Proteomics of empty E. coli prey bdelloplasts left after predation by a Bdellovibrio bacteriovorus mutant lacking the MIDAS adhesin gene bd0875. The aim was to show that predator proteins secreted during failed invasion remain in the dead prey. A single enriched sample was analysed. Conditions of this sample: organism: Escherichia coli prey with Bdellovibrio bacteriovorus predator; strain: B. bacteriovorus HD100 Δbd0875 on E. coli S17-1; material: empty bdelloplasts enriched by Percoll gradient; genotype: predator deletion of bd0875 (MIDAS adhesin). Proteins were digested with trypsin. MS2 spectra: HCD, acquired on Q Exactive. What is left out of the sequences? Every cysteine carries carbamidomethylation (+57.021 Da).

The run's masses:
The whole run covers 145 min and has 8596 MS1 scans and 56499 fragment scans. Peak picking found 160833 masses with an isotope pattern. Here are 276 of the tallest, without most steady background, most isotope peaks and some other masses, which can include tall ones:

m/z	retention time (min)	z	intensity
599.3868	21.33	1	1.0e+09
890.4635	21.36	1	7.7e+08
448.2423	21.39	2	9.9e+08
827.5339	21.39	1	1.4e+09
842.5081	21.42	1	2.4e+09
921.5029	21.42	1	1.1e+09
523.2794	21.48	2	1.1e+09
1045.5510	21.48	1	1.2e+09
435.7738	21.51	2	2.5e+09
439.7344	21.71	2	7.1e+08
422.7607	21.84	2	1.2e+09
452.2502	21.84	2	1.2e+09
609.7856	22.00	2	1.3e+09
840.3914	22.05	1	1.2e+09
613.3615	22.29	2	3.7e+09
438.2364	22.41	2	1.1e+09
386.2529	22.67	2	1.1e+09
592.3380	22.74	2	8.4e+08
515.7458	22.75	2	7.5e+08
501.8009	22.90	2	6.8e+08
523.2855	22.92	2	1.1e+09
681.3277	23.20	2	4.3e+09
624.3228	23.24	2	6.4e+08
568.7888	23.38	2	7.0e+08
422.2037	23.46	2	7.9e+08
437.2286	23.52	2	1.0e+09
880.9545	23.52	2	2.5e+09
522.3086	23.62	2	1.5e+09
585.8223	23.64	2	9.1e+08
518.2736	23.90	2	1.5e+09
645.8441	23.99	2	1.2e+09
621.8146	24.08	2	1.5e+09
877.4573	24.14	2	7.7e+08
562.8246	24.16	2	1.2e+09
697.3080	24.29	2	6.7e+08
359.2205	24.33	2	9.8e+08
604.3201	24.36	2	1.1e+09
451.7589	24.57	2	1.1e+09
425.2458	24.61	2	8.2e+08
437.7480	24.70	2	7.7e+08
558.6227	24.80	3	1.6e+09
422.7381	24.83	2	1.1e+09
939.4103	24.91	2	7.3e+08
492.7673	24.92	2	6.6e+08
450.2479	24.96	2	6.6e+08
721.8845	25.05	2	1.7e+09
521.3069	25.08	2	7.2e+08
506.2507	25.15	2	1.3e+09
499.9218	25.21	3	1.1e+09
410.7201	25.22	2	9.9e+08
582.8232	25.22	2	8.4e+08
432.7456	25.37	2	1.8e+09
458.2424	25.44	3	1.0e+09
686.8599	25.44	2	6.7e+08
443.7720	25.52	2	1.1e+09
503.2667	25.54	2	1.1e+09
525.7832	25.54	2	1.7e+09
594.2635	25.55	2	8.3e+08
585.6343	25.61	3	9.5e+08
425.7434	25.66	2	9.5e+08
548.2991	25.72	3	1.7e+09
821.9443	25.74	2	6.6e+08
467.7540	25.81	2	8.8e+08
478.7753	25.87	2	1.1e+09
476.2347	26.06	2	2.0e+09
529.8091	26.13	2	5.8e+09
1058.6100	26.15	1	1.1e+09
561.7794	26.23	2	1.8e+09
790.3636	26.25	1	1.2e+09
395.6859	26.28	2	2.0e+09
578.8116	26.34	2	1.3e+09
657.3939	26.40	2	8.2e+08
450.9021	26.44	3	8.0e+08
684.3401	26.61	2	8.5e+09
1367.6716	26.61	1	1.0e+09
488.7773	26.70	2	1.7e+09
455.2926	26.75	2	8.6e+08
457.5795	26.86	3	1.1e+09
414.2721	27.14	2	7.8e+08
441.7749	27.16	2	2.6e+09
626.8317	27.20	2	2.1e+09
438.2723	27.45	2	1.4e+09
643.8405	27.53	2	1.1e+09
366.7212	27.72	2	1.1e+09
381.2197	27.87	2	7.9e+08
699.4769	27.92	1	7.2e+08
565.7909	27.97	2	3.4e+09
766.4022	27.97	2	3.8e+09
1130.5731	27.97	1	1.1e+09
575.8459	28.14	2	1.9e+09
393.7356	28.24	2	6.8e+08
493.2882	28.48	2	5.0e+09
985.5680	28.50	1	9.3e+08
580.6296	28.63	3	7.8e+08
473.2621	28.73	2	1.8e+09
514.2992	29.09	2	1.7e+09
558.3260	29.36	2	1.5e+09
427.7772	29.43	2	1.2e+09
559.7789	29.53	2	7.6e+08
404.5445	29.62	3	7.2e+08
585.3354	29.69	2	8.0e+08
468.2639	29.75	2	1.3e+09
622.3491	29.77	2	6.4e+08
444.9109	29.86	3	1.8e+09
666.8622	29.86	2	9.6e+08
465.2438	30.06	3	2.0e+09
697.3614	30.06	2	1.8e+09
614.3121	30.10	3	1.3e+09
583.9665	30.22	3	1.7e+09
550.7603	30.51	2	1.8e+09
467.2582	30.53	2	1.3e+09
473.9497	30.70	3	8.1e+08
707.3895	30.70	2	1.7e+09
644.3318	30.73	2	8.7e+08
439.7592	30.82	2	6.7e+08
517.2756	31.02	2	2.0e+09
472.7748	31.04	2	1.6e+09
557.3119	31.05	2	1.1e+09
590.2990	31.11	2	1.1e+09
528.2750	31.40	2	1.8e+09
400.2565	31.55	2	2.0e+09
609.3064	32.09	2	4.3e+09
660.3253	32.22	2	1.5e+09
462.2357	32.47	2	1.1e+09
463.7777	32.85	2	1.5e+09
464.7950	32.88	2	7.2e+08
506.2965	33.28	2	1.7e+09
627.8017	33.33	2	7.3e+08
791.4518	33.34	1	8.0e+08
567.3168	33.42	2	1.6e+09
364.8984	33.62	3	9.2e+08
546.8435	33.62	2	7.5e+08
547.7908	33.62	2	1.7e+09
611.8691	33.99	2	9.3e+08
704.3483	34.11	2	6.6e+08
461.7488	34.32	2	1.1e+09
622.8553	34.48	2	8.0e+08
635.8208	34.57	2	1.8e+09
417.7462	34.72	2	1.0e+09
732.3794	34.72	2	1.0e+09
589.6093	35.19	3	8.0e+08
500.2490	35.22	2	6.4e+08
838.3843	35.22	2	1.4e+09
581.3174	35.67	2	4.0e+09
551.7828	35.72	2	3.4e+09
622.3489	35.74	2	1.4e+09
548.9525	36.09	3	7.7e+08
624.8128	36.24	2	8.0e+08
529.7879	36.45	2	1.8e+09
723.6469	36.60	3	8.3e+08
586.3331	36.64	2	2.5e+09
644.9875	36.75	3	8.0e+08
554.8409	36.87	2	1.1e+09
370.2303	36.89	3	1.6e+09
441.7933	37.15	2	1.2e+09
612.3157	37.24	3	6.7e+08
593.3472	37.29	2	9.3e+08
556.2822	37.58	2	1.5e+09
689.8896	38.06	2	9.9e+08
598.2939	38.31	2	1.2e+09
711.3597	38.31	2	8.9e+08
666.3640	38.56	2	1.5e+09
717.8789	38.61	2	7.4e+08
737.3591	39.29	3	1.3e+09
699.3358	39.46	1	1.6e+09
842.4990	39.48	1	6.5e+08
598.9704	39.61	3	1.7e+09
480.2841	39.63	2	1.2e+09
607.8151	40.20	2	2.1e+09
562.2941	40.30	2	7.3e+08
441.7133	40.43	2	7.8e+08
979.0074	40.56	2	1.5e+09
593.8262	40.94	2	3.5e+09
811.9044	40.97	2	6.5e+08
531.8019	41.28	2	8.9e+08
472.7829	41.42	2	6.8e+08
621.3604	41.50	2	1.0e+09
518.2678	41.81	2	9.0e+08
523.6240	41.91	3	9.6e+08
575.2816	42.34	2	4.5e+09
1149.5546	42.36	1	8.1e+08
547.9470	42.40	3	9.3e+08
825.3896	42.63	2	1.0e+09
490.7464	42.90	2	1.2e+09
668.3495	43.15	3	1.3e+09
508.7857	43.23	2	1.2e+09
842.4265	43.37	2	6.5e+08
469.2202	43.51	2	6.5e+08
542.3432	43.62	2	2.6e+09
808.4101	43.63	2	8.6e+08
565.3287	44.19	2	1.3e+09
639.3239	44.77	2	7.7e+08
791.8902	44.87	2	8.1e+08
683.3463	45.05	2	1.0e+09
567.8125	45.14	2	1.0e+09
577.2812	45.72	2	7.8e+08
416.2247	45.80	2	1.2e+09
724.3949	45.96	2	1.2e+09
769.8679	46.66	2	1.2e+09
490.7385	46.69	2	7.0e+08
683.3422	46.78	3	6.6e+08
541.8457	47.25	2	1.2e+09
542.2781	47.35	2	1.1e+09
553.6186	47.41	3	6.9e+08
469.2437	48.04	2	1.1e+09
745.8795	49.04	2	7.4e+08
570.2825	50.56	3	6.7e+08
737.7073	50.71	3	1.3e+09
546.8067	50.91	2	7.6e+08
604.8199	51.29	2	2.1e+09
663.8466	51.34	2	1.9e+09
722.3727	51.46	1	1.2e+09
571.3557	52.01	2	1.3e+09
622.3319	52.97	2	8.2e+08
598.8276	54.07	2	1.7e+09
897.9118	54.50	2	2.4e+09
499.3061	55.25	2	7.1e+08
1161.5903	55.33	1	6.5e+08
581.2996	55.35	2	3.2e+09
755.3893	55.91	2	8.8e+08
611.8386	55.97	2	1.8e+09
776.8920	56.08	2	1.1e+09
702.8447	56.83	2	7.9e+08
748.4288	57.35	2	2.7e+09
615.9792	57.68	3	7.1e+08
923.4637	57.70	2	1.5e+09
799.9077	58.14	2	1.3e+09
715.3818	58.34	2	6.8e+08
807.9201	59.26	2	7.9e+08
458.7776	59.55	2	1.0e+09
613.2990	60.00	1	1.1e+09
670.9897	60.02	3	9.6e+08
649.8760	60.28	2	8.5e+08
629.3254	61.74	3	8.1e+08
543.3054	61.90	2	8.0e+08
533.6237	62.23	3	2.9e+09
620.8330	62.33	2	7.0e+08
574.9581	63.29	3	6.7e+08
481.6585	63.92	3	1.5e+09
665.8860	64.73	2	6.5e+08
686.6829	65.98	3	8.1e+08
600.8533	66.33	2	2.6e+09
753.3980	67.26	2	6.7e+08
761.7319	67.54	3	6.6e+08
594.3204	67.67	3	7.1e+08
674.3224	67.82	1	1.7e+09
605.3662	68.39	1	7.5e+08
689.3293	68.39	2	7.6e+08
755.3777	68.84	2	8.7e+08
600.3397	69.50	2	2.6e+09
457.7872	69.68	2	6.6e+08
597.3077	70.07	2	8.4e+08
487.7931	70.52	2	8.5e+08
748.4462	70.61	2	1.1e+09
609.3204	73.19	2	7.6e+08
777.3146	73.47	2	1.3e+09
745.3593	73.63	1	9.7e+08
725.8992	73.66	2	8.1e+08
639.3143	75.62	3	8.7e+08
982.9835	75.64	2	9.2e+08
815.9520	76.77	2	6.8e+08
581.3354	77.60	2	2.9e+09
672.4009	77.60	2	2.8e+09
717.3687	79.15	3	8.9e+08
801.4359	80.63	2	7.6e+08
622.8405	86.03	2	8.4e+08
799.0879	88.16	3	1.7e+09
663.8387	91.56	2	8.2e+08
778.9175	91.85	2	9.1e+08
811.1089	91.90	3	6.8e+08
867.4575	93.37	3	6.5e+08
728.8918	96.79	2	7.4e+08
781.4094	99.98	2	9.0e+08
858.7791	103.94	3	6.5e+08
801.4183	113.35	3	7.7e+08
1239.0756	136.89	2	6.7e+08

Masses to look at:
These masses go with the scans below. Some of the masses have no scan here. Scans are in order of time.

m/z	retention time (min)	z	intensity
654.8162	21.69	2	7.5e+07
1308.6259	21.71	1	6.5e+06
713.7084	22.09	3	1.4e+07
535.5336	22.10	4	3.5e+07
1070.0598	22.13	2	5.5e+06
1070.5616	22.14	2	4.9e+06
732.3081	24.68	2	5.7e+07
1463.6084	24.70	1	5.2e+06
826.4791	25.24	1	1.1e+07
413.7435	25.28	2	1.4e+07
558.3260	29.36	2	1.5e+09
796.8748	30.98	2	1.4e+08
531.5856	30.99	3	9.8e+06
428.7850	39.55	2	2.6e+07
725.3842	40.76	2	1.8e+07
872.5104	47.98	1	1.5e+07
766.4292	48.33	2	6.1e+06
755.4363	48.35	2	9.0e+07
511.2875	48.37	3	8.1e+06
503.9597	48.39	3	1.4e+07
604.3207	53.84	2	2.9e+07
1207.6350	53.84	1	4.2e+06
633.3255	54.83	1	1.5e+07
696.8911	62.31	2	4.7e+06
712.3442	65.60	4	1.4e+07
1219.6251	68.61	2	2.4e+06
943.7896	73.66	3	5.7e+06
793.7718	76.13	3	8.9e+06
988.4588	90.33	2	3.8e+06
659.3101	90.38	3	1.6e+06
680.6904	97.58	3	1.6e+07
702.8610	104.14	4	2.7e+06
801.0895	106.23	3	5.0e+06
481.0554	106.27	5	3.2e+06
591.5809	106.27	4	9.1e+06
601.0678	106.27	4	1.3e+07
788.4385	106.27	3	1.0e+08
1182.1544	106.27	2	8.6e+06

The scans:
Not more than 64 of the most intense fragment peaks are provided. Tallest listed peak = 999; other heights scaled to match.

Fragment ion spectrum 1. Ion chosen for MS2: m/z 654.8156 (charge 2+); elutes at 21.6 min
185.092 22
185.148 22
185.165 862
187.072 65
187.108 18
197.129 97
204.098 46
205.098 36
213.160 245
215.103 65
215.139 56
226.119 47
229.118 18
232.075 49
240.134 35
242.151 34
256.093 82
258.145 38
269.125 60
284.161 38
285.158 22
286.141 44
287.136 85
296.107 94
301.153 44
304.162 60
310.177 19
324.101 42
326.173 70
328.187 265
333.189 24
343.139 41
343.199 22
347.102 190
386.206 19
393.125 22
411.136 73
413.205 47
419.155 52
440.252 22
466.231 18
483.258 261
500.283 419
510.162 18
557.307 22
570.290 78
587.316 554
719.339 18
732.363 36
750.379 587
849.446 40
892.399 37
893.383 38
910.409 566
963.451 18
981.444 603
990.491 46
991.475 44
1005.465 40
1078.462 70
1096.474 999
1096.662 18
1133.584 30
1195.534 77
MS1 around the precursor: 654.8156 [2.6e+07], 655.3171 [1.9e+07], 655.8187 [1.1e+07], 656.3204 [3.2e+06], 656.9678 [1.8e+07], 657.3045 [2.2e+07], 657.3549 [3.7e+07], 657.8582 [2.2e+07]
What each peak is: 304.162 -> y2, 500.283 -> y4, 587.316 -> y5, 750.379 -> y6, 910.409 -> y7, 981.444 -> y8, 1096.474 -> y9, 1195.534 -> y10, 213.160 -> b2, 328.187 -> b3, 1005.465 -> b9, 287.136 -> y2-NH3, 386.206 -> y3-NH3, 483.258 -> y4-NH3, 570.290 -> y5-NH3, 285.158 -> y5-H2O++, 732.363 -> y6-H2O, 892.399 -> y7-H2O, 893.383 -> y7-NH3, 1078.462 -> y9-H2O, 310.177 -> b3-H2O, 185.165 -> a2, 185.092 -> internal SP, 187.072 -> internal DA, 187.108 -> internal VD-CO, 197.129 -> internal PV, 215.103 -> internal VD, 229.118 -> internal VE, 232.075 -> internal AC, 284.161 -> internal SPV, 286.141 -> internal VDA, 296.107 -> internal CY-CO, 324.101 -> internal CY, 326.173 -> internal PVE, 347.102 -> internal DAC, 393.125 -> internal CYS-H2O, 411.136 -> internal CYS, 413.205 -> internal SPVE, 510.162 -> internal DACY
Match: LVDACYSPVER
ID confidence: near certain

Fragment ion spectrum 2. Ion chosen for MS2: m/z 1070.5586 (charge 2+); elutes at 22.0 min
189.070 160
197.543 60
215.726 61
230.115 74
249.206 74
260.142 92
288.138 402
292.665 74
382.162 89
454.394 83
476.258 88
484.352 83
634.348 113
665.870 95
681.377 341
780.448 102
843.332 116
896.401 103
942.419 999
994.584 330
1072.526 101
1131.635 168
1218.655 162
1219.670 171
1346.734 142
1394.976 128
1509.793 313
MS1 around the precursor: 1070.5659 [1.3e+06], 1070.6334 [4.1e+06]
What each peak is: 681.377 -> y5, 780.448 -> y6, 994.584 -> y8, 1131.635 -> y9, 1218.655 -> y10, 1346.734 -> y11, 1509.793 -> y12, 189.070 -> b2, 288.138 -> b3, 260.142 -> a3, 230.115 -> internal TQ
Match: MGVITQYQSHTLVQHIQR at M+1
ID confidence: very likely

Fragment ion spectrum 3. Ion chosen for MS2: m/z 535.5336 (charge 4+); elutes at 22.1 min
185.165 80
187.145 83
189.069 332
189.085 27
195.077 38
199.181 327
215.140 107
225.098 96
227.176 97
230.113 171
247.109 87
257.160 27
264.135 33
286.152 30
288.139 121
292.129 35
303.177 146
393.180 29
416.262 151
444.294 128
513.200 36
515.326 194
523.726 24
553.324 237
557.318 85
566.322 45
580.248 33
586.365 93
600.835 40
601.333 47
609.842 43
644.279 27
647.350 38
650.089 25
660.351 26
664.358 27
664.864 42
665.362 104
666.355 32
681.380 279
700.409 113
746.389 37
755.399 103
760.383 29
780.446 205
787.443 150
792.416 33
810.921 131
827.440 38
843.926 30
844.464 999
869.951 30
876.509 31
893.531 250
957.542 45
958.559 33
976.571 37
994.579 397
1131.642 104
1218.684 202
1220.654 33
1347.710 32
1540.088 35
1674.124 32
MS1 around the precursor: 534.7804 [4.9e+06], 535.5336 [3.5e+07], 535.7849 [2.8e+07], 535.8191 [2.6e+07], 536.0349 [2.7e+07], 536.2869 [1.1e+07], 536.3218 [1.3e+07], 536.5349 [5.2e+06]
What each peak is: 303.177 -> y2, 416.262 -> y3, 553.324 -> y4, 681.380 -> y5, 780.446 -> y6, 893.531 -> y7, 994.579 -> y8, 1131.642 -> y9, 566.322 -> y9++, 1218.684 -> y10, 609.842 -> y10++, 755.399 -> y12++, 869.951 -> y14++, 189.069 -> b2, 288.139 -> b3, 286.152 -> y2-NH3, 664.358 -> y5-NH3, 876.509 -> y7-NH3, 976.571 -> y8-H2O, 557.318 -> y9-H2O++, 600.835 -> y10-H2O++, 601.333 -> y10-NH3++, 664.864 -> y11-H2O++, 665.362 -> y11-NH3++, 746.389 -> y12-H2O++, 810.921 -> y13-NH3++, 187.145 -> internal IT-CO, 215.140 -> internal IT, 225.098 -> internal SH, 230.113 -> internal TQ, 264.135 -> internal QY-CO, 292.129 -> internal QY, 393.180 -> internal TQY
Match: MGVITQYQSHTLVQHIQR
ID confidence: near certain

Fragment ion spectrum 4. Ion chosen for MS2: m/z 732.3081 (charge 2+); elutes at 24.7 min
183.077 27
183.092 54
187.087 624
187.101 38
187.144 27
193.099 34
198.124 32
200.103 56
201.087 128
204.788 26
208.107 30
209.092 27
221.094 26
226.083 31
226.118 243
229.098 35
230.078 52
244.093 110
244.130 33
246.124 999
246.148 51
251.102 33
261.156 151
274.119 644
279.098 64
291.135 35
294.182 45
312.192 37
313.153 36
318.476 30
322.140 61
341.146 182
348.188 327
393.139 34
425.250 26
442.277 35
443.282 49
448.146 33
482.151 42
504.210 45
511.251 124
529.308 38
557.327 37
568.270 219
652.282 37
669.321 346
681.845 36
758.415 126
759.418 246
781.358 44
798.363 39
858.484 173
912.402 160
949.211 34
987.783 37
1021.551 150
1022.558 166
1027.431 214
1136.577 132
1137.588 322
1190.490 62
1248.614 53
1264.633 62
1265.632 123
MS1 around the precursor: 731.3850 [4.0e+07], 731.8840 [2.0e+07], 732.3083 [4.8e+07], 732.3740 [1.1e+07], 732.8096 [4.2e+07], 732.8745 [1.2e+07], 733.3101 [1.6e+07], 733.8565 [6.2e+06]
What each peak is: 261.156 -> y2, 348.188 -> y3, 511.251 -> y4, 568.270 -> y5, 669.321 -> y6, 798.363 -> y7, 912.402 -> y8, 1027.431 -> y9, 1190.490 -> y10, 274.119 -> b2, 244.130 -> y2-NH3, 246.124 -> a2, 193.099 -> internal GY-CO, 221.094 -> internal GY, 226.083 -> internal NE-H2O, 230.078 -> internal DN, 244.093 -> internal NE, 251.102 -> internal YS, 279.098 -> internal YD, 322.140 -> internal TGY, 393.139 -> internal YDN
Match: SWYDNETGYSNK
ID confidence: near certain

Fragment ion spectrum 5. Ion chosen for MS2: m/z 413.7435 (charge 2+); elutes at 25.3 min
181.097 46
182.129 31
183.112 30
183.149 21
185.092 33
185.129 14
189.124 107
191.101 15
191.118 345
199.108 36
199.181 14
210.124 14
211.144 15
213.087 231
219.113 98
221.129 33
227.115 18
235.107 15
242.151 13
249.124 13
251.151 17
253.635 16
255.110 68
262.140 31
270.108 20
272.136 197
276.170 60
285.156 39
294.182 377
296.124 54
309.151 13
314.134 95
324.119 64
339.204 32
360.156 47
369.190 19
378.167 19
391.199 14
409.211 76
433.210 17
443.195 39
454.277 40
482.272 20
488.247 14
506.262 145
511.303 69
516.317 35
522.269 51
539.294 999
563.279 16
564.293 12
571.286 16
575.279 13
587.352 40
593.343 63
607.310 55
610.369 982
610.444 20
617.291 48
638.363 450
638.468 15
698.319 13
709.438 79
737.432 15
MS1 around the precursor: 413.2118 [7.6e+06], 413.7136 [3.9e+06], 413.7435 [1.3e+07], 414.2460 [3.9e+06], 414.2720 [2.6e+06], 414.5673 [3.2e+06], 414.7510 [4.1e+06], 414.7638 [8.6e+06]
What each peak is: 189.124 -> y2, 272.136 -> b2, 369.190 -> b3, 482.272 -> b4, 539.294 -> b5, 638.363 -> b6, 737.432 -> b7, 255.110 -> b2-NH3, 522.269 -> b5-NH3, 454.277 -> a4, 511.303 -> a5, 610.369 -> a6, 709.438 -> a7
Match: RDPLGVVA
ID confidence: near certain

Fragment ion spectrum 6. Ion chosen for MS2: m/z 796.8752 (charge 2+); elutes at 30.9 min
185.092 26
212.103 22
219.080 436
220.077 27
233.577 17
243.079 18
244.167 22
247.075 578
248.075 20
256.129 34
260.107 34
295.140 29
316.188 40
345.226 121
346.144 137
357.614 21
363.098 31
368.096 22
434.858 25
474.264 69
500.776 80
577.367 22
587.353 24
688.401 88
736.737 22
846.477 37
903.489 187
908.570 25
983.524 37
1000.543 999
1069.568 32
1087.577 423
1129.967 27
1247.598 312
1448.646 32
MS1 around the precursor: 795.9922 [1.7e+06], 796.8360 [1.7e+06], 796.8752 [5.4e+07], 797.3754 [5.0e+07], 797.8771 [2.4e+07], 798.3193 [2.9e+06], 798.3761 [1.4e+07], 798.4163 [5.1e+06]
What each peak is: 345.226 -> y3, 474.264 -> y4, 587.353 -> y5, 688.401 -> y6, 846.477 -> y8, 903.489 -> y9, 1000.543 -> y10, 500.776 -> y10++, 1087.577 -> y11, 1247.598 -> y12, 247.075 -> b2, 346.144 -> b3, 983.524 -> y10-NH3, 1069.568 -> y11-H2O, 219.080 -> a2, 185.092 -> internal SP, 212.103 -> internal PGG, 260.107 -> internal VC, 316.188 -> internal TTI
Match: DMVCSPGGTTIEAVR
ID confidence: near certain

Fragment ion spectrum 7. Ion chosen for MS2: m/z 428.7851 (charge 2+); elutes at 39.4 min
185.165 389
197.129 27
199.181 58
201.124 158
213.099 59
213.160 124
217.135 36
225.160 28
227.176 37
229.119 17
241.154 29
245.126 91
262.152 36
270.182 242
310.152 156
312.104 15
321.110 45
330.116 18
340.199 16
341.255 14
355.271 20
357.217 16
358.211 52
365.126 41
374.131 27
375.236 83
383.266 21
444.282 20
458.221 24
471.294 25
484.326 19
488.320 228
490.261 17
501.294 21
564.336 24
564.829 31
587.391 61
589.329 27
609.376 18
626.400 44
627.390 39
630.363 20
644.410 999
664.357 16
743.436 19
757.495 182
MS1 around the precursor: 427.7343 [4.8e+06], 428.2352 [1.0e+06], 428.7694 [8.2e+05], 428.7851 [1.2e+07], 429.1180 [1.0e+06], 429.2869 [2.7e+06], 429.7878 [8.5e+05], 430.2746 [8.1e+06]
What each peak is: no assignments
Match: not identified

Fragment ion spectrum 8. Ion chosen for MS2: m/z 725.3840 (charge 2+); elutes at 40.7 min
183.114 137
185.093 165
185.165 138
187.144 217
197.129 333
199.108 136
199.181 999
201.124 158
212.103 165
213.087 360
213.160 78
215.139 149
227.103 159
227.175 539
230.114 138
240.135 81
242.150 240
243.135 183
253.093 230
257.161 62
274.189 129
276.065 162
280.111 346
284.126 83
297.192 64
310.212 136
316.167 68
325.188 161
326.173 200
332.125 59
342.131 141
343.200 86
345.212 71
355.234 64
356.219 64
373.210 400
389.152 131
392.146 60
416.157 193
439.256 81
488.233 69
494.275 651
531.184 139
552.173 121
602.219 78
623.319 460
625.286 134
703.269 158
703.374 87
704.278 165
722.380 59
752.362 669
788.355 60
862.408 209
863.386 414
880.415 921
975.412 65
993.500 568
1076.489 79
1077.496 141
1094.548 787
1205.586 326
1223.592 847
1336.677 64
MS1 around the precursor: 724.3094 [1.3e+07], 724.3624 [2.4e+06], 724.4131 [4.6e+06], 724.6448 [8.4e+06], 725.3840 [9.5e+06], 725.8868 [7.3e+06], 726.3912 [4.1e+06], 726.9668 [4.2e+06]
What each peak is: 274.189 -> y2, 494.275 -> y4, 623.319 -> y5, 752.362 -> y6, 880.415 -> y7, 993.500 -> y8, 1094.548 -> y9, 1223.592 -> y10, 1336.677 -> y11, 227.175 -> b2, 356.219 -> b3, 257.161 -> y2-NH3, 862.408 -> y7-H2O, 863.386 -> y7-NH3, 1205.586 -> y10-H2O, 439.256 -> b4-H2O, 199.181 -> a2, 187.144 -> internal TL-CO, 197.129 -> internal TL-H2O, 215.139 -> internal TL, 242.150 -> internal LQ, 243.135 -> internal LE, 325.188 -> internal TLQ-H2O, 343.200 -> internal TLQ
Match: LLETLQEEGYVR
ID confidence: near certain

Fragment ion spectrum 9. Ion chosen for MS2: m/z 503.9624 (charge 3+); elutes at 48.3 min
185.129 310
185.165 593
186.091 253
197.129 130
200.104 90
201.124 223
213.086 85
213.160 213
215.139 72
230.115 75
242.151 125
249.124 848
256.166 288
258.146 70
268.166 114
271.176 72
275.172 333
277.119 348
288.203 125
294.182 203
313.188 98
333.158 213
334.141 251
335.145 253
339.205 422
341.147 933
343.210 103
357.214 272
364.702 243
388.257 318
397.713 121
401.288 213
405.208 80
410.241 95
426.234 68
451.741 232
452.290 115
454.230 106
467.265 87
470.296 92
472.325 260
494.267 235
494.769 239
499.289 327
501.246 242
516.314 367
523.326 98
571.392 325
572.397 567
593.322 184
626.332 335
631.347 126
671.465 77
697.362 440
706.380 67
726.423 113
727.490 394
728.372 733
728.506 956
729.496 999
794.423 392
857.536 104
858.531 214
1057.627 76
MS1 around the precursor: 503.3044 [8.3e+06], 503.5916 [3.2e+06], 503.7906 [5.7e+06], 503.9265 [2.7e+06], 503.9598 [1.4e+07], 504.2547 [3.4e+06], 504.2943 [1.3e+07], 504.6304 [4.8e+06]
What each peak is: 275.172 -> y3, 388.257 -> y4, 516.314 -> y5, 631.347 -> y6, 364.702 -> y7++, 185.129 -> b2, 256.166 -> b3, 357.214 -> b4, 470.296 -> b5, 201.124 -> y2-NH3, 258.146 -> y3-NH3, 499.289 -> y5-NH3, 339.205 -> b4-H2O, 452.290 -> b5-H2O, 523.326 -> b6-H2O, 242.151 -> internal IGA, 313.188 -> internal IAQ, 341.147 -> internal PDQ, 410.241 -> internal AQLP, 454.230 -> internal QLPD
Match: LAATIAQLPDQIGAK
ID confidence: near certain

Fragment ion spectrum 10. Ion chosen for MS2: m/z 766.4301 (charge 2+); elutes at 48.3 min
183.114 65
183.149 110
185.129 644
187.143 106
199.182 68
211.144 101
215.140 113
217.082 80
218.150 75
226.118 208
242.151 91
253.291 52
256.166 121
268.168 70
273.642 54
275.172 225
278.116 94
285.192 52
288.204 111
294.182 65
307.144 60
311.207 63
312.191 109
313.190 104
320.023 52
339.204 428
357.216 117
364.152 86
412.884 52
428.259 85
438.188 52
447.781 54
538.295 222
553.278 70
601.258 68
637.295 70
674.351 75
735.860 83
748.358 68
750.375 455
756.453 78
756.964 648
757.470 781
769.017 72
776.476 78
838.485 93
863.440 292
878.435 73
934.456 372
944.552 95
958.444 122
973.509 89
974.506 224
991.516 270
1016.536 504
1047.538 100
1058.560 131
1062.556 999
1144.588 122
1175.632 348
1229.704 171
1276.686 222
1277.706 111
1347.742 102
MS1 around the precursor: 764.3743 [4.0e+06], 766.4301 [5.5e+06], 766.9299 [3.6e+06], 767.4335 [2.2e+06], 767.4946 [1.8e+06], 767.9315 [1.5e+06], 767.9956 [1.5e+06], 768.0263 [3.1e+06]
Relative to scan 9, the neutral mass is about 21.98 Da heavier. The peaks in common include scan 9's b2, b3, b4 and y3.
What each peak is: 218.150 -> y2, 275.172 -> y3, 750.375 -> y7, 991.516 -> y9, 1062.556 -> y10, 1175.632 -> y11, 1276.686 -> y12, 1347.742 -> y13, 185.129 -> b2, 256.166 -> b3, 357.216 -> b4, 1016.536 -> b10, 1144.588 -> b11, 973.509 -> y9-H2O, 974.506 -> y9-NH3, 339.204 -> b4-H2O, 183.149 -> internal LP-CO, 187.143 -> internal TI-CO, 211.144 -> internal LP, 215.140 -> internal TI, 242.151 -> internal QL
Match: LAATIAQLPDQIGAK, carrying a sodium ion in place of a proton (+21.982 Da) at an undetermined site
ID confidence: very likely

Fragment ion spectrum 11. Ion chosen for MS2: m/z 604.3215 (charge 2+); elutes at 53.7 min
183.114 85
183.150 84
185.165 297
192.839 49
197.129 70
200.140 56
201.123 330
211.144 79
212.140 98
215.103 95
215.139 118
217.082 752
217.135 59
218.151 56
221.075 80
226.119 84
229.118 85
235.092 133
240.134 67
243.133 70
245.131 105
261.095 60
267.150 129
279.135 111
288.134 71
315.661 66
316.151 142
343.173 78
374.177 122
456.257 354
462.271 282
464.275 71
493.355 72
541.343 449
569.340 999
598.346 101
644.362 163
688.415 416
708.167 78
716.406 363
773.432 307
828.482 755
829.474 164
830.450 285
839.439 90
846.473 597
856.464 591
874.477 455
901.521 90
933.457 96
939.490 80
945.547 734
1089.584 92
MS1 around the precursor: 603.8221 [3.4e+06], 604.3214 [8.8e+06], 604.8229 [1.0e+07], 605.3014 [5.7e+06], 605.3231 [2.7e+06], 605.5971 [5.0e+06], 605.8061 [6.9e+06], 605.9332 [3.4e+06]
What each peak is: 235.092 -> y2, 343.173 -> b3, 456.257 -> b4, 569.340 -> b5, 716.406 -> b6, 773.432 -> b7, 874.477 -> b8, 217.082 -> y2-H2O, 316.151 -> y3-H2O, 856.464 -> b8-H2O, 541.343 -> a5, 688.415 -> a6
Match: RGELLFGTVDT
ID confidence: near certain

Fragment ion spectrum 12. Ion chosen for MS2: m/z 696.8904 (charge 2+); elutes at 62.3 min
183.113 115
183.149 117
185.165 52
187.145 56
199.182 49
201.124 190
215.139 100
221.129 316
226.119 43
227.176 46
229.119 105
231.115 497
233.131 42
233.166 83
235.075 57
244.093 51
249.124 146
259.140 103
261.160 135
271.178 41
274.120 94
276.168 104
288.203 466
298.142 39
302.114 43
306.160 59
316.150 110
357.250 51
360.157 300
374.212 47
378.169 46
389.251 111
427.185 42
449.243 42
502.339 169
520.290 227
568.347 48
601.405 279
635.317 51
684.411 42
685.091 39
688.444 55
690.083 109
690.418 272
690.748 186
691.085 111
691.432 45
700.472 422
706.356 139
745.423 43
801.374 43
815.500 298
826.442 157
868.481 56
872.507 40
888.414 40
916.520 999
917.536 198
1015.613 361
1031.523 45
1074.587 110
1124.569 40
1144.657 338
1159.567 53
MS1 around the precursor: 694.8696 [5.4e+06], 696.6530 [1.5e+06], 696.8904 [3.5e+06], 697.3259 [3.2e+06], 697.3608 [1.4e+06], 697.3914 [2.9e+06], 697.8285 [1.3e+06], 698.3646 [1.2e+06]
What each peak is: 276.168 -> y2, 389.251 -> y3, 502.339 -> y4, 601.405 -> y5, 700.472 -> y6, 815.500 -> y7, 1015.613 -> y9, 1144.657 -> y10, 249.124 -> b2, 378.169 -> b3, 259.140 -> y2-NH3, 231.115 -> b2-H2O, 360.157 -> b3-H2O, 221.129 -> a2, 298.142 -> internal VTD-H2O, 316.150 -> internal VTD
Match: FTEVTDVVLITR
ID confidence: near certain

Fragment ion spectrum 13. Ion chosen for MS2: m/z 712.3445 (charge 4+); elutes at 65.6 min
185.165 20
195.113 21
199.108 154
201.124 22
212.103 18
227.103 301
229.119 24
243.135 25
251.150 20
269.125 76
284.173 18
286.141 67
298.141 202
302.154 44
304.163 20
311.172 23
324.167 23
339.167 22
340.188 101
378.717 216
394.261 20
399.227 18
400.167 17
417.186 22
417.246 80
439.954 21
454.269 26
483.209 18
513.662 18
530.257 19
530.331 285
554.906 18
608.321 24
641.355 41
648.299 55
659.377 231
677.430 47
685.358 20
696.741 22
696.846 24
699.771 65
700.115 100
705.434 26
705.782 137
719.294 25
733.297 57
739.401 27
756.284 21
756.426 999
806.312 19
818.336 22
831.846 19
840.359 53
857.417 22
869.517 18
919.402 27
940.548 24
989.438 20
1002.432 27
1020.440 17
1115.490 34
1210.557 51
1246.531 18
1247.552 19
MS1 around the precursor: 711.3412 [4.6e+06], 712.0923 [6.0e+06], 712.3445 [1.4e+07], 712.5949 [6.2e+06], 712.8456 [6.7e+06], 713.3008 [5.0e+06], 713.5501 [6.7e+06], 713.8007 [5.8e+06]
What each peak is: 304.163 -> y2, 417.246 -> y3, 530.331 -> y4, 659.377 -> y5, 756.426 -> y6, 378.717 -> y6++, 869.517 -> y7, 940.548 -> y8, 269.125 -> b3, 400.167 -> b4, 733.297 -> b13++, 840.359 -> b15++, 739.401 -> y6-NH3, 831.846 -> b15-NH3++, 199.108 -> internal TP, 201.124 -> internal ID-CO, 212.103 -> internal PN, 227.103 -> internal PE, 229.119 -> internal ID, 243.135 -> internal EL, 251.150 -> internal HL, 298.141 -> internal PEA, 340.188 -> internal IPE
Match: GPNMM[Oxidation]IDEDTHAHLTPEAIPELLER at M+1
ID confidence: likely
Runners-up: GPNM[Oxidation]MIDEDTHAHLTPEAIPELLER at M+1, long shot
Same sequence; the site is what is uncertain.

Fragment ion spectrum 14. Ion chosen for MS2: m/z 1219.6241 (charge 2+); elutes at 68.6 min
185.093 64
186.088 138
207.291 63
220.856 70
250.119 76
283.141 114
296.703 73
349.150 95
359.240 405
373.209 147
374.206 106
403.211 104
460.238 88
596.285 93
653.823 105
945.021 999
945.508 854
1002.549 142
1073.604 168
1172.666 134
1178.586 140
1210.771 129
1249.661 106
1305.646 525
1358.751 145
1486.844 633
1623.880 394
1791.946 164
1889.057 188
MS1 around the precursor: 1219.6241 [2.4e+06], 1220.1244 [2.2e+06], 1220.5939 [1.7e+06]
What each peak is: 359.240 -> y3, 1002.549 -> y9, 1073.604 -> y10, 1172.666 -> y11, 1358.751 -> y13, 1486.844 -> y15, 1623.880 -> y16, 1791.946 -> y18, 1889.057 -> y19, 945.021 -> y19++, 186.088 -> b2, 349.150 -> b3, 403.211 -> internal PPAH
Match: ANYSNPPAHGASVVATILSNDALR
ID confidence: very likely

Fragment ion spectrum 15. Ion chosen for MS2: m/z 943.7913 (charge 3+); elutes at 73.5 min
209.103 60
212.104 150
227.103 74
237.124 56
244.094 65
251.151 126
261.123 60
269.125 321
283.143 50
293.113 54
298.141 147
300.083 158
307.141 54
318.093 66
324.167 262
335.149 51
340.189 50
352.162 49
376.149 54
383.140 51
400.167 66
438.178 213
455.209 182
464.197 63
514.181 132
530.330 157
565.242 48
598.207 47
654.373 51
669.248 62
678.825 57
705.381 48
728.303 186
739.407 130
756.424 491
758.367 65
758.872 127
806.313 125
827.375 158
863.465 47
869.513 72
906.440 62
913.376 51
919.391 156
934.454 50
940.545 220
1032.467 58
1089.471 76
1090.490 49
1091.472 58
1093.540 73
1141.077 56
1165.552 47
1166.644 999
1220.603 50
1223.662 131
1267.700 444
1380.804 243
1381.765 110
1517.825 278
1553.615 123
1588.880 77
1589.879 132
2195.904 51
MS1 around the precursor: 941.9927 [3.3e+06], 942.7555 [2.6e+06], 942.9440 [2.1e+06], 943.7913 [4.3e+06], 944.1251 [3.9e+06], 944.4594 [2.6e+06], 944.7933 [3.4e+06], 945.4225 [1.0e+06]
What each peak is: 530.330 -> y4, 756.424 -> y6, 869.513 -> y7, 940.545 -> y8, 1166.644 -> y10, 1267.700 -> y11, 1517.825 -> y13, 1588.880 -> y14, 863.465 -> y15++, 1093.540 -> y19++, 269.125 -> b3, 400.167 -> b4, 739.407 -> y6-NH3, 1141.077 -> y20-H2O++, 383.140 -> b4-NH3, 514.181 -> b5-NH3, 209.103 -> internal HA, 212.104 -> internal PN, 227.103 -> internal PE, 251.151 -> internal HL, 298.141 -> internal PEA, 340.189 -> internal IPE, 1589.879 -> y14 M+1
Match: GPNMMIDEDTHAHLTPEAIPELLER
ID confidence: near certain

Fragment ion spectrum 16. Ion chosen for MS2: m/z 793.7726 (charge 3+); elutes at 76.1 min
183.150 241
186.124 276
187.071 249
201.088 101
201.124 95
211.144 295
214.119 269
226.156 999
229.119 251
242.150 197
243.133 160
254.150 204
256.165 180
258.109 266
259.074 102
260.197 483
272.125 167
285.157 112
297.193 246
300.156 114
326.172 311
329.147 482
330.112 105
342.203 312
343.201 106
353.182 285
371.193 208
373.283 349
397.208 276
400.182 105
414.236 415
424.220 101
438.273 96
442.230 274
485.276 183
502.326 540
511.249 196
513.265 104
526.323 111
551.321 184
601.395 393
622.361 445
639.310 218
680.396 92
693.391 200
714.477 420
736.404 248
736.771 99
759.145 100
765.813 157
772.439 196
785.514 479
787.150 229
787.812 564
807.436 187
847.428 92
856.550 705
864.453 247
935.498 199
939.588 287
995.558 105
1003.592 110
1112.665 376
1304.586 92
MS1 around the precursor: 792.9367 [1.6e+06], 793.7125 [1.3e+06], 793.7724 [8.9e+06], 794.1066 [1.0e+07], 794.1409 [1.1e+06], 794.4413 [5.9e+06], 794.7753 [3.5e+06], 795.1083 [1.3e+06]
What each peak is: 260.197 -> y2, 373.283 -> y3, 502.326 -> y4, 601.395 -> y5, 714.477 -> y6, 785.514 -> y7, 856.550 -> y8, 1003.592 -> y9, 272.125 -> b3, 329.147 -> b4, 442.230 -> b5, 513.265 -> b6, 939.588 -> y9-CH4SO, 424.220 -> b5-H2O, 414.236 -> a5, 485.276 -> a6, 772.439 -> parent-CH4SO+++, 242.150 -> internal GIA, 256.165 -> internal AAL, 258.109 -> internal AEG, 297.193 -> internal APK, 300.156 -> internal EGI, 326.172 -> internal PLD, 342.203 -> internal LVE, 371.193 -> internal AEGI, 397.208 -> internal PLDA, 511.249 -> internal PLDAN, 551.321 -> internal PKPLD, 622.361 -> internal PKPLDA, 639.310 -> internal PLDANQ
Match: AAEGIAPKPLDANQM[Oxidation]AALVELLK
ID confidence: near certain

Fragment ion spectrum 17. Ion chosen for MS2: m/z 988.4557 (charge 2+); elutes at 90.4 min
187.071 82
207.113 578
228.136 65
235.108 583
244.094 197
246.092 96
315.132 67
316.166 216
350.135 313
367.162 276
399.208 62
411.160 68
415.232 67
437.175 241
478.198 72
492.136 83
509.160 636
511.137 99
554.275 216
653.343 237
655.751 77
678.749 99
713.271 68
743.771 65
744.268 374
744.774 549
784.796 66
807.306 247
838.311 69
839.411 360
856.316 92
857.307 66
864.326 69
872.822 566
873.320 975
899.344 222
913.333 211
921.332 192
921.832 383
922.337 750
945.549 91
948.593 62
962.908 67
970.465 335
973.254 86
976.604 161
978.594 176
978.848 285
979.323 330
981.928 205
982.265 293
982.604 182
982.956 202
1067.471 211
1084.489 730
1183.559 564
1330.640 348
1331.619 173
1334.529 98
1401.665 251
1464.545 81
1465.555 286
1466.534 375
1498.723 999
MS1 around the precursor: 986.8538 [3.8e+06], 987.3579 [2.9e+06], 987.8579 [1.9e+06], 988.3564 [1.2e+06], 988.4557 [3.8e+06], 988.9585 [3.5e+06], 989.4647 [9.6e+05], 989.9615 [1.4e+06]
What each peak is: 554.275 -> y4, 653.343 -> y5, 839.411 -> y7, 970.465 -> y8, 1084.489 -> y9, 1183.559 -> y10, 1330.640 -> y11, 1401.665 -> y12, 1498.723 -> y13, 235.108 -> b2, 350.135 -> b3, 478.198 -> b4, 1067.471 -> y9-NH3, 207.113 -> a2, 315.132 -> internal ADQ, 316.166 -> internal PAF, 415.232 -> internal PAFV
Match: YADQPAFVNMGEVMTFR
ID confidence: near certain

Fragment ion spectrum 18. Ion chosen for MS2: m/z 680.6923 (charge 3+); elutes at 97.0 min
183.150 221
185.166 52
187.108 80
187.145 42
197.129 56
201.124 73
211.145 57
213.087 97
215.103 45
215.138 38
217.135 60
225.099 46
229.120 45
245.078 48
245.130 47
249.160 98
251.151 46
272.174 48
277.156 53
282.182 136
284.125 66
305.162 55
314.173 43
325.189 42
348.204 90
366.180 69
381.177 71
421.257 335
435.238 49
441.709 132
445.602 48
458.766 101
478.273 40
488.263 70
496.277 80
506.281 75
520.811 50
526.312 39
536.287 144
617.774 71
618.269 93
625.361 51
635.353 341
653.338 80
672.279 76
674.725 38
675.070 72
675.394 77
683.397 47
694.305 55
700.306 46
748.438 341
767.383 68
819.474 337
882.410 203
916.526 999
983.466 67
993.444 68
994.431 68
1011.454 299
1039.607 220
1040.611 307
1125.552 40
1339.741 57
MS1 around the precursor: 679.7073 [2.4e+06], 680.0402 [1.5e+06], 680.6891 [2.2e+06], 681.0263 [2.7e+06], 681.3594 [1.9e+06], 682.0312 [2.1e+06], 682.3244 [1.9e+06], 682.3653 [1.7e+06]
What each peak is: 421.257 -> y3, 536.287 -> y4, 635.353 -> y5, 748.438 -> y6, 819.474 -> y7, 916.526 -> y8, 458.766 -> y8++, 211.145 -> b2, 348.204 -> b3, 435.238 -> b4, 653.338 -> b6, 767.383 -> b7, 882.410 -> b8, 441.709 -> b8++, 1011.454 -> b9, 305.162 -> y2-NH3, 488.263 -> b5-H2O, 993.444 -> b9-H2O, 994.431 -> b9-NH3, 183.150 -> a2, 983.466 -> a9, 187.108 -> internal VD-CO, 215.103 -> internal VD, 225.099 -> internal HS, 245.078 -> internal DE, 251.151 -> internal LH, 282.182 -> internal IPA, 314.173 -> internal VDV, 496.277 -> internal PAIVD
Match: PLHSAFNDEIPAIVDVFR
ID confidence: near certain

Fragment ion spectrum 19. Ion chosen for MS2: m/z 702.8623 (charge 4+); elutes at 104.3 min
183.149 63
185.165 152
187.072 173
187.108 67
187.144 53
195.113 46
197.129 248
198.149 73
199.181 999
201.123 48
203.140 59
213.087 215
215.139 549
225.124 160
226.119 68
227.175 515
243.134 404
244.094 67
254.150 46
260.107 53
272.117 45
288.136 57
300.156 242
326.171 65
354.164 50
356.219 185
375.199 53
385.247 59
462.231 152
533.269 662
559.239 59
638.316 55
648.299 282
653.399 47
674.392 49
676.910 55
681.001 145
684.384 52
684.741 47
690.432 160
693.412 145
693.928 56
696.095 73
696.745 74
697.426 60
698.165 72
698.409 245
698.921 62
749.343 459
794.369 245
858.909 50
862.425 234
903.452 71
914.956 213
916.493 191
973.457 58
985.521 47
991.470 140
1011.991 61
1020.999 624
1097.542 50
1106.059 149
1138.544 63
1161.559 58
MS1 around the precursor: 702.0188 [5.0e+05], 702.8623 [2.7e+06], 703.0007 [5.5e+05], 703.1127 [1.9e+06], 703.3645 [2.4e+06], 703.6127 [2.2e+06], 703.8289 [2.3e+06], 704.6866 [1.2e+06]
What each peak is: 375.199 -> y3, 462.231 -> y4, 533.269 -> y5, 648.299 -> y6, 749.343 -> y7, 862.425 -> y8, 991.470 -> y9, 1138.544 -> y10, 794.369 -> y14++, 914.956 -> y16++, 1020.999 -> y18++, 681.001 -> y18+++, 1106.059 -> y20++, 227.175 -> b2, 356.219 -> b3, 973.457 -> y9-H2O, 1011.991 -> y18-H2O++, 1097.542 -> y20-NH3++, 1161.559 -> y21-H2O++, 199.181 -> a2, 187.072 -> internal EG, 187.144 -> internal LT-CO, 197.129 -> internal LT-H2O, 213.087 -> internal PD, 215.139 -> internal LT, 225.124 -> internal LE-H2O, 243.134 -> internal LE, 300.156 -> internal IEG, 326.171 -> internal LPD
Match: ILEIEGLPDLKVEQAFELTDASAER + a sodium ion in place of a proton (+21.982 Da) (site open)
ID confidence: very likely

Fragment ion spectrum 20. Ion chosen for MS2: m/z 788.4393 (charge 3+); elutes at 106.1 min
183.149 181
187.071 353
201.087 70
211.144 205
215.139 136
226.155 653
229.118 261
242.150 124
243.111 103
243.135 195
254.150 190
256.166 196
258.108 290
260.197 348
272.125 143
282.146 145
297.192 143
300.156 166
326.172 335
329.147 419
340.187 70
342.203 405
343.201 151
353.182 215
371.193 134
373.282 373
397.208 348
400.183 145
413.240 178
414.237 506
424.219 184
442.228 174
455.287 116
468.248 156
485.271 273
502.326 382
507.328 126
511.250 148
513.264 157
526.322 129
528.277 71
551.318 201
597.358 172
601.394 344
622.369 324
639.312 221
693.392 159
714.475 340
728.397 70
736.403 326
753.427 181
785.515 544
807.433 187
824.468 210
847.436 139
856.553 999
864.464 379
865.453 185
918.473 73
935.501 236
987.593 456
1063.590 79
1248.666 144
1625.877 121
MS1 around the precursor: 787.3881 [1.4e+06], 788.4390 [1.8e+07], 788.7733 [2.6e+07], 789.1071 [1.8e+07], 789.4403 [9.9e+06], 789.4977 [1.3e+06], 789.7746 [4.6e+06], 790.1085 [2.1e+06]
Relative to scan 16, this peptide measures about 16.00 Da lighter. The peaks in common include scan 16's b6, y2, y3, y4, y5, y6, y7 and y8. Shifted by that mass: scan 16's y9 to 987.593.
What each peak is: 260.197 -> y2, 373.282 -> y3, 502.326 -> y4, 601.394 -> y5, 714.475 -> y6, 785.515 -> y7, 856.553 -> y8, 987.593 -> y9, 272.125 -> b3, 329.147 -> b4, 442.228 -> b5, 513.264 -> b6, 1063.590 -> b11, 1248.666 -> b13, 424.219 -> b5-H2O, 414.237 -> a5, 485.271 -> a6, 242.150 -> internal GIA, 256.166 -> internal AAL, 258.108 -> internal AEG, 282.146 -> internal EGI-H2O, 297.192 -> internal APK, 300.156 -> internal EGI, 326.172 -> internal PLD, 342.203 -> internal LVE, 371.193 -> internal AEGI, 397.208 -> internal PLDA, 413.240 -> internal ALVE, 455.287 -> internal LVEL, 511.250 -> internal PLDAN, 551.318 -> internal PKPLD, 639.312 -> internal PLDANQ
Match: AAEGIAPKPLDANQMAALVELLK
ID confidence: near certain

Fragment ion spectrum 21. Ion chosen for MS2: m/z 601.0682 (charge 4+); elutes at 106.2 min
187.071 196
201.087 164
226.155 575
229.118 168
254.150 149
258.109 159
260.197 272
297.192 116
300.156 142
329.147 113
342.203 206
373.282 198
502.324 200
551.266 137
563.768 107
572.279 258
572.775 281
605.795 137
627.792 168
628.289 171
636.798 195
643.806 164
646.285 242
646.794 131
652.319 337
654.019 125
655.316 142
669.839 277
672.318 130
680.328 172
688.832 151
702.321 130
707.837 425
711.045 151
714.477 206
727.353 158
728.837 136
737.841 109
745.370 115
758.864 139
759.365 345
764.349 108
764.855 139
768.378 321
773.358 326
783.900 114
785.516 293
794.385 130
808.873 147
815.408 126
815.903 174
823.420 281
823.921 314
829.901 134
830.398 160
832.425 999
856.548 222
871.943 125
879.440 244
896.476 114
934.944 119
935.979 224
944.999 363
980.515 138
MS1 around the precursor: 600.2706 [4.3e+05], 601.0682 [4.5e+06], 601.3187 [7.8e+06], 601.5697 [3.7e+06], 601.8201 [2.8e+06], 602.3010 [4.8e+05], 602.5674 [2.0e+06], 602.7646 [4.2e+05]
Against scan 20, the neutral mass is about 37.95 Da heavier. Shared peaks include that scan's b4, y2, y3, y4, y6, y7 and y8.
What each peak is: 260.197 -> y2, 373.282 -> y3, 502.324 -> y4, 714.477 -> y6, 785.516 -> y7, 856.548 -> y8, 727.353 -> y13++, 783.900 -> y14++, 832.425 -> y15++, 896.476 -> y16++, 944.999 -> y17++, 980.515 -> y18++, 654.019 -> y18+++, 329.147 -> b4, 551.266 -> b11++, 643.806 -> b13++, 707.837 -> b14++, 773.358 -> b15++, 808.873 -> b16++, 823.420 -> y15-H2O++, 823.921 -> y15-NH3++, 764.349 -> b15-H2O++, 187.071 -> internal EG, 201.087 -> internal AE, 226.155 -> internal PK, 229.118 -> internal VE, 258.109 -> internal AEG, 297.192 -> internal APK, 300.156 -> internal EGI, 342.203 -> internal LVE, 764.855 -> b15-H2O++ M+1
Match: AAEGIAPKPLDANQMAALVELLK plus a calcium ion in place of two protons (+37.947 Da), site not determined
ID confidence: very likely

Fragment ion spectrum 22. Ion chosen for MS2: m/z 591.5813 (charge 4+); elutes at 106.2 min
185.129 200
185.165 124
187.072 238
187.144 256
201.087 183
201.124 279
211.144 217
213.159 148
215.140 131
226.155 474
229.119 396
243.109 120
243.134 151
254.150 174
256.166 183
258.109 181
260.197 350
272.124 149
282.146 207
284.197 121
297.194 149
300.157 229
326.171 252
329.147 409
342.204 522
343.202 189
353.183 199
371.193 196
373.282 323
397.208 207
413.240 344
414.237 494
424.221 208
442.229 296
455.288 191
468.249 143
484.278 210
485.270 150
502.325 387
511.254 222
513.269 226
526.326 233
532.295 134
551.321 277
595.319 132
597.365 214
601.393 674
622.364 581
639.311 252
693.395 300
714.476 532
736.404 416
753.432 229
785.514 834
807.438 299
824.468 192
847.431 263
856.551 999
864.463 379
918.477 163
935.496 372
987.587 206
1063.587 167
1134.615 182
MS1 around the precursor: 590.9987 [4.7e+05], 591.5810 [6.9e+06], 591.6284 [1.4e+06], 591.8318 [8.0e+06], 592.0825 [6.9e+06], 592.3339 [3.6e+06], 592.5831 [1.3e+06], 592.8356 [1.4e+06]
The same neutral mass as scan 20, in a different charge state and at about the same time. The peaks in common include that scan's y2, y3, y4, y5, y6, y7, y8 and y9.
What each peak is: 260.197 -> y2, 373.282 -> y3, 187.144 -> y3++, 502.325 -> y4, 601.393 -> y5, 714.476 -> y6, 785.514 -> y7, 856.551 -> y8, 987.587 -> y9, 272.124 -> b3, 329.147 -> b4, 442.229 -> b5, 513.269 -> b6, 1063.587 -> b11, 532.295 -> b11++, 1134.615 -> b12, 424.221 -> b5-H2O, 414.237 -> a5, 485.270 -> a6, 256.166 -> internal AAL, 258.109 -> internal AEG, 282.146 -> internal EGI-H2O, 284.197 -> internal ALV, 297.194 -> internal APK, 300.157 -> internal EGI, 326.171 -> internal PLD, 342.204 -> internal LVE, 371.193 -> internal AEGI, 397.208 -> internal PLDA, 413.240 -> internal ALVE, 455.288 -> internal LVEL, 511.254 -> internal PLDAN, 551.321 -> internal PKPLD, 639.311 -> internal PLDANQ
Match: AAEGIAPKPLDANQMAALVELLK
ID confidence: near certain

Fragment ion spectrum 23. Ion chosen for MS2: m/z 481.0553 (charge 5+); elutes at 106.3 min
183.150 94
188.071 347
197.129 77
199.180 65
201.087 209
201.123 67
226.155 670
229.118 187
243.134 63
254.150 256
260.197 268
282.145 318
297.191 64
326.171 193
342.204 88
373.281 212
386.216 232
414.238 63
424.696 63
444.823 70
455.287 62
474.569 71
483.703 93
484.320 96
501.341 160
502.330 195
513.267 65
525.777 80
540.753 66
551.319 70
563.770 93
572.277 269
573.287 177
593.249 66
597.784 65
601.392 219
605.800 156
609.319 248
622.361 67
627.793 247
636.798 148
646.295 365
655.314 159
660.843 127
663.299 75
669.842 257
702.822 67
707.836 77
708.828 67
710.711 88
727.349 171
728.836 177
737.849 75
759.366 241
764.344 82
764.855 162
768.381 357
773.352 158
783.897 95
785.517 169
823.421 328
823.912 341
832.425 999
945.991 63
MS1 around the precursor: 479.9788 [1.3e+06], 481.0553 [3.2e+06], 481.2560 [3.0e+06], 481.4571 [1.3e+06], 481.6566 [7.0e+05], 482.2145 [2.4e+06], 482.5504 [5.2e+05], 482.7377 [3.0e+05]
Same neutral mass as scan 21, in a different charge state and at about the same time. Shared peaks include that scan's b14++, b15++, y2, y3, y7, y13++, y14++ and y15++.
What each peak is: 260.197 -> y2, 373.281 -> y3, 601.392 -> y5, 785.517 -> y7, 727.349 -> y13++, 783.897 -> y14++, 832.425 -> y15++, 710.711 -> y20+++, 513.267 -> b6, 707.836 -> b14++, 773.352 -> b15++, 823.421 -> y15-H2O++, 823.912 -> y15-NH3++, 764.344 -> b15-H2O++, 297.191 -> internal APK, 342.204 -> internal LVE, 455.287 -> internal LVEL
Match: AAEGIAPKPLDANQMAALVELLK, carrying a calcium ion in place of two protons (+37.947 Da) at an undetermined site
ID confidence: very likely

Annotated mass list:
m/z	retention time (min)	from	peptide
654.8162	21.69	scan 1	LVDACYSPVER
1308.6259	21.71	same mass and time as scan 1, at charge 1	LVDACYSPVER
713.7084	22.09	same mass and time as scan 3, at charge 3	MGVITQYQSHTLVQHIQR
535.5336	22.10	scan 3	MGVITQYQSHTLVQHIQR
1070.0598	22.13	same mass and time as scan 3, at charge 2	MGVITQYQSHTLVQHIQR
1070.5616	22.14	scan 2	MGVITQYQSHTLVQHIQR at M+1
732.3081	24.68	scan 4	SWYDNETGYSNK
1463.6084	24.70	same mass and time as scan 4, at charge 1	SWYDNETGYSNK
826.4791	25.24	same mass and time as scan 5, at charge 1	RDPLGVVA
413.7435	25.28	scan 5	RDPLGVVA
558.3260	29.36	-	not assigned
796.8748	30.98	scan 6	DMVCSPGGTTIEAVR
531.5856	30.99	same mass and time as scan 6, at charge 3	DMVCSPGGTTIEAVR
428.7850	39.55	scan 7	not assigned
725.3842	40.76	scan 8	LLETLQEEGYVR
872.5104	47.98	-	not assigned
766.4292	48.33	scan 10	LAATIAQLPDQIGAK, carrying a sodium ion in place of a proton (+21.982 Da) at an undetermined site
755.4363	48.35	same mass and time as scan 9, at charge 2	LAATIAQLPDQIGAK
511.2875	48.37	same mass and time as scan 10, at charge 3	LAATIAQLPDQIGAK, carrying a sodium ion in place of a proton (+21.982 Da) at an undetermined site
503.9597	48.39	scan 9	LAATIAQLPDQIGAK
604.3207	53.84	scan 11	RGELLFGTVDT
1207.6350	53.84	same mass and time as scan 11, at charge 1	RGELLFGTVDT
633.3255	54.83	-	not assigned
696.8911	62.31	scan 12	FTEVTDVVLITR
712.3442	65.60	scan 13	GPNMM[Oxidation]IDEDTHAHLTPEAIPELLER at M+1 (site uncertain)
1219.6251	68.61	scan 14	ANYSNPPAHGASVVATILSNDALR
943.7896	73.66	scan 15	GPNMMIDEDTHAHLTPEAIPELLER
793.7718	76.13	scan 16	AAEGIAPKPLDANQM[Oxidation]AALVELLK
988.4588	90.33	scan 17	YADQPAFVNMGEVMTFR
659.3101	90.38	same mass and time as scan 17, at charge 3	YADQPAFVNMGEVMTFR
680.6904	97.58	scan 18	PLHSAFNDEIPAIVDVFR
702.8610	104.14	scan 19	ILEIEGLPDLKVEQAFELTDASAER plus a sodium ion in place of a proton (+21.982 Da), site not determined
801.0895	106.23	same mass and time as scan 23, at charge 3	AAEGIAPKPLDANQMAALVELLK with a calcium ion in place of two protons (+37.947 Da); the site is not settled
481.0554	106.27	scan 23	AAEGIAPKPLDANQMAALVELLK, carrying a calcium ion in place of two protons (+37.947 Da) at an undetermined site
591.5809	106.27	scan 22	AAEGIAPKPLDANQMAALVELLK
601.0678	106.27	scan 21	AAEGIAPKPLDANQMAALVELLK + a calcium ion in place of two protons (+37.947 Da) (site open)
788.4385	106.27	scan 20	AAEGIAPKPLDANQMAALVELLK
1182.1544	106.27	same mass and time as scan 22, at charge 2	AAEGIAPKPLDANQMAALVELLK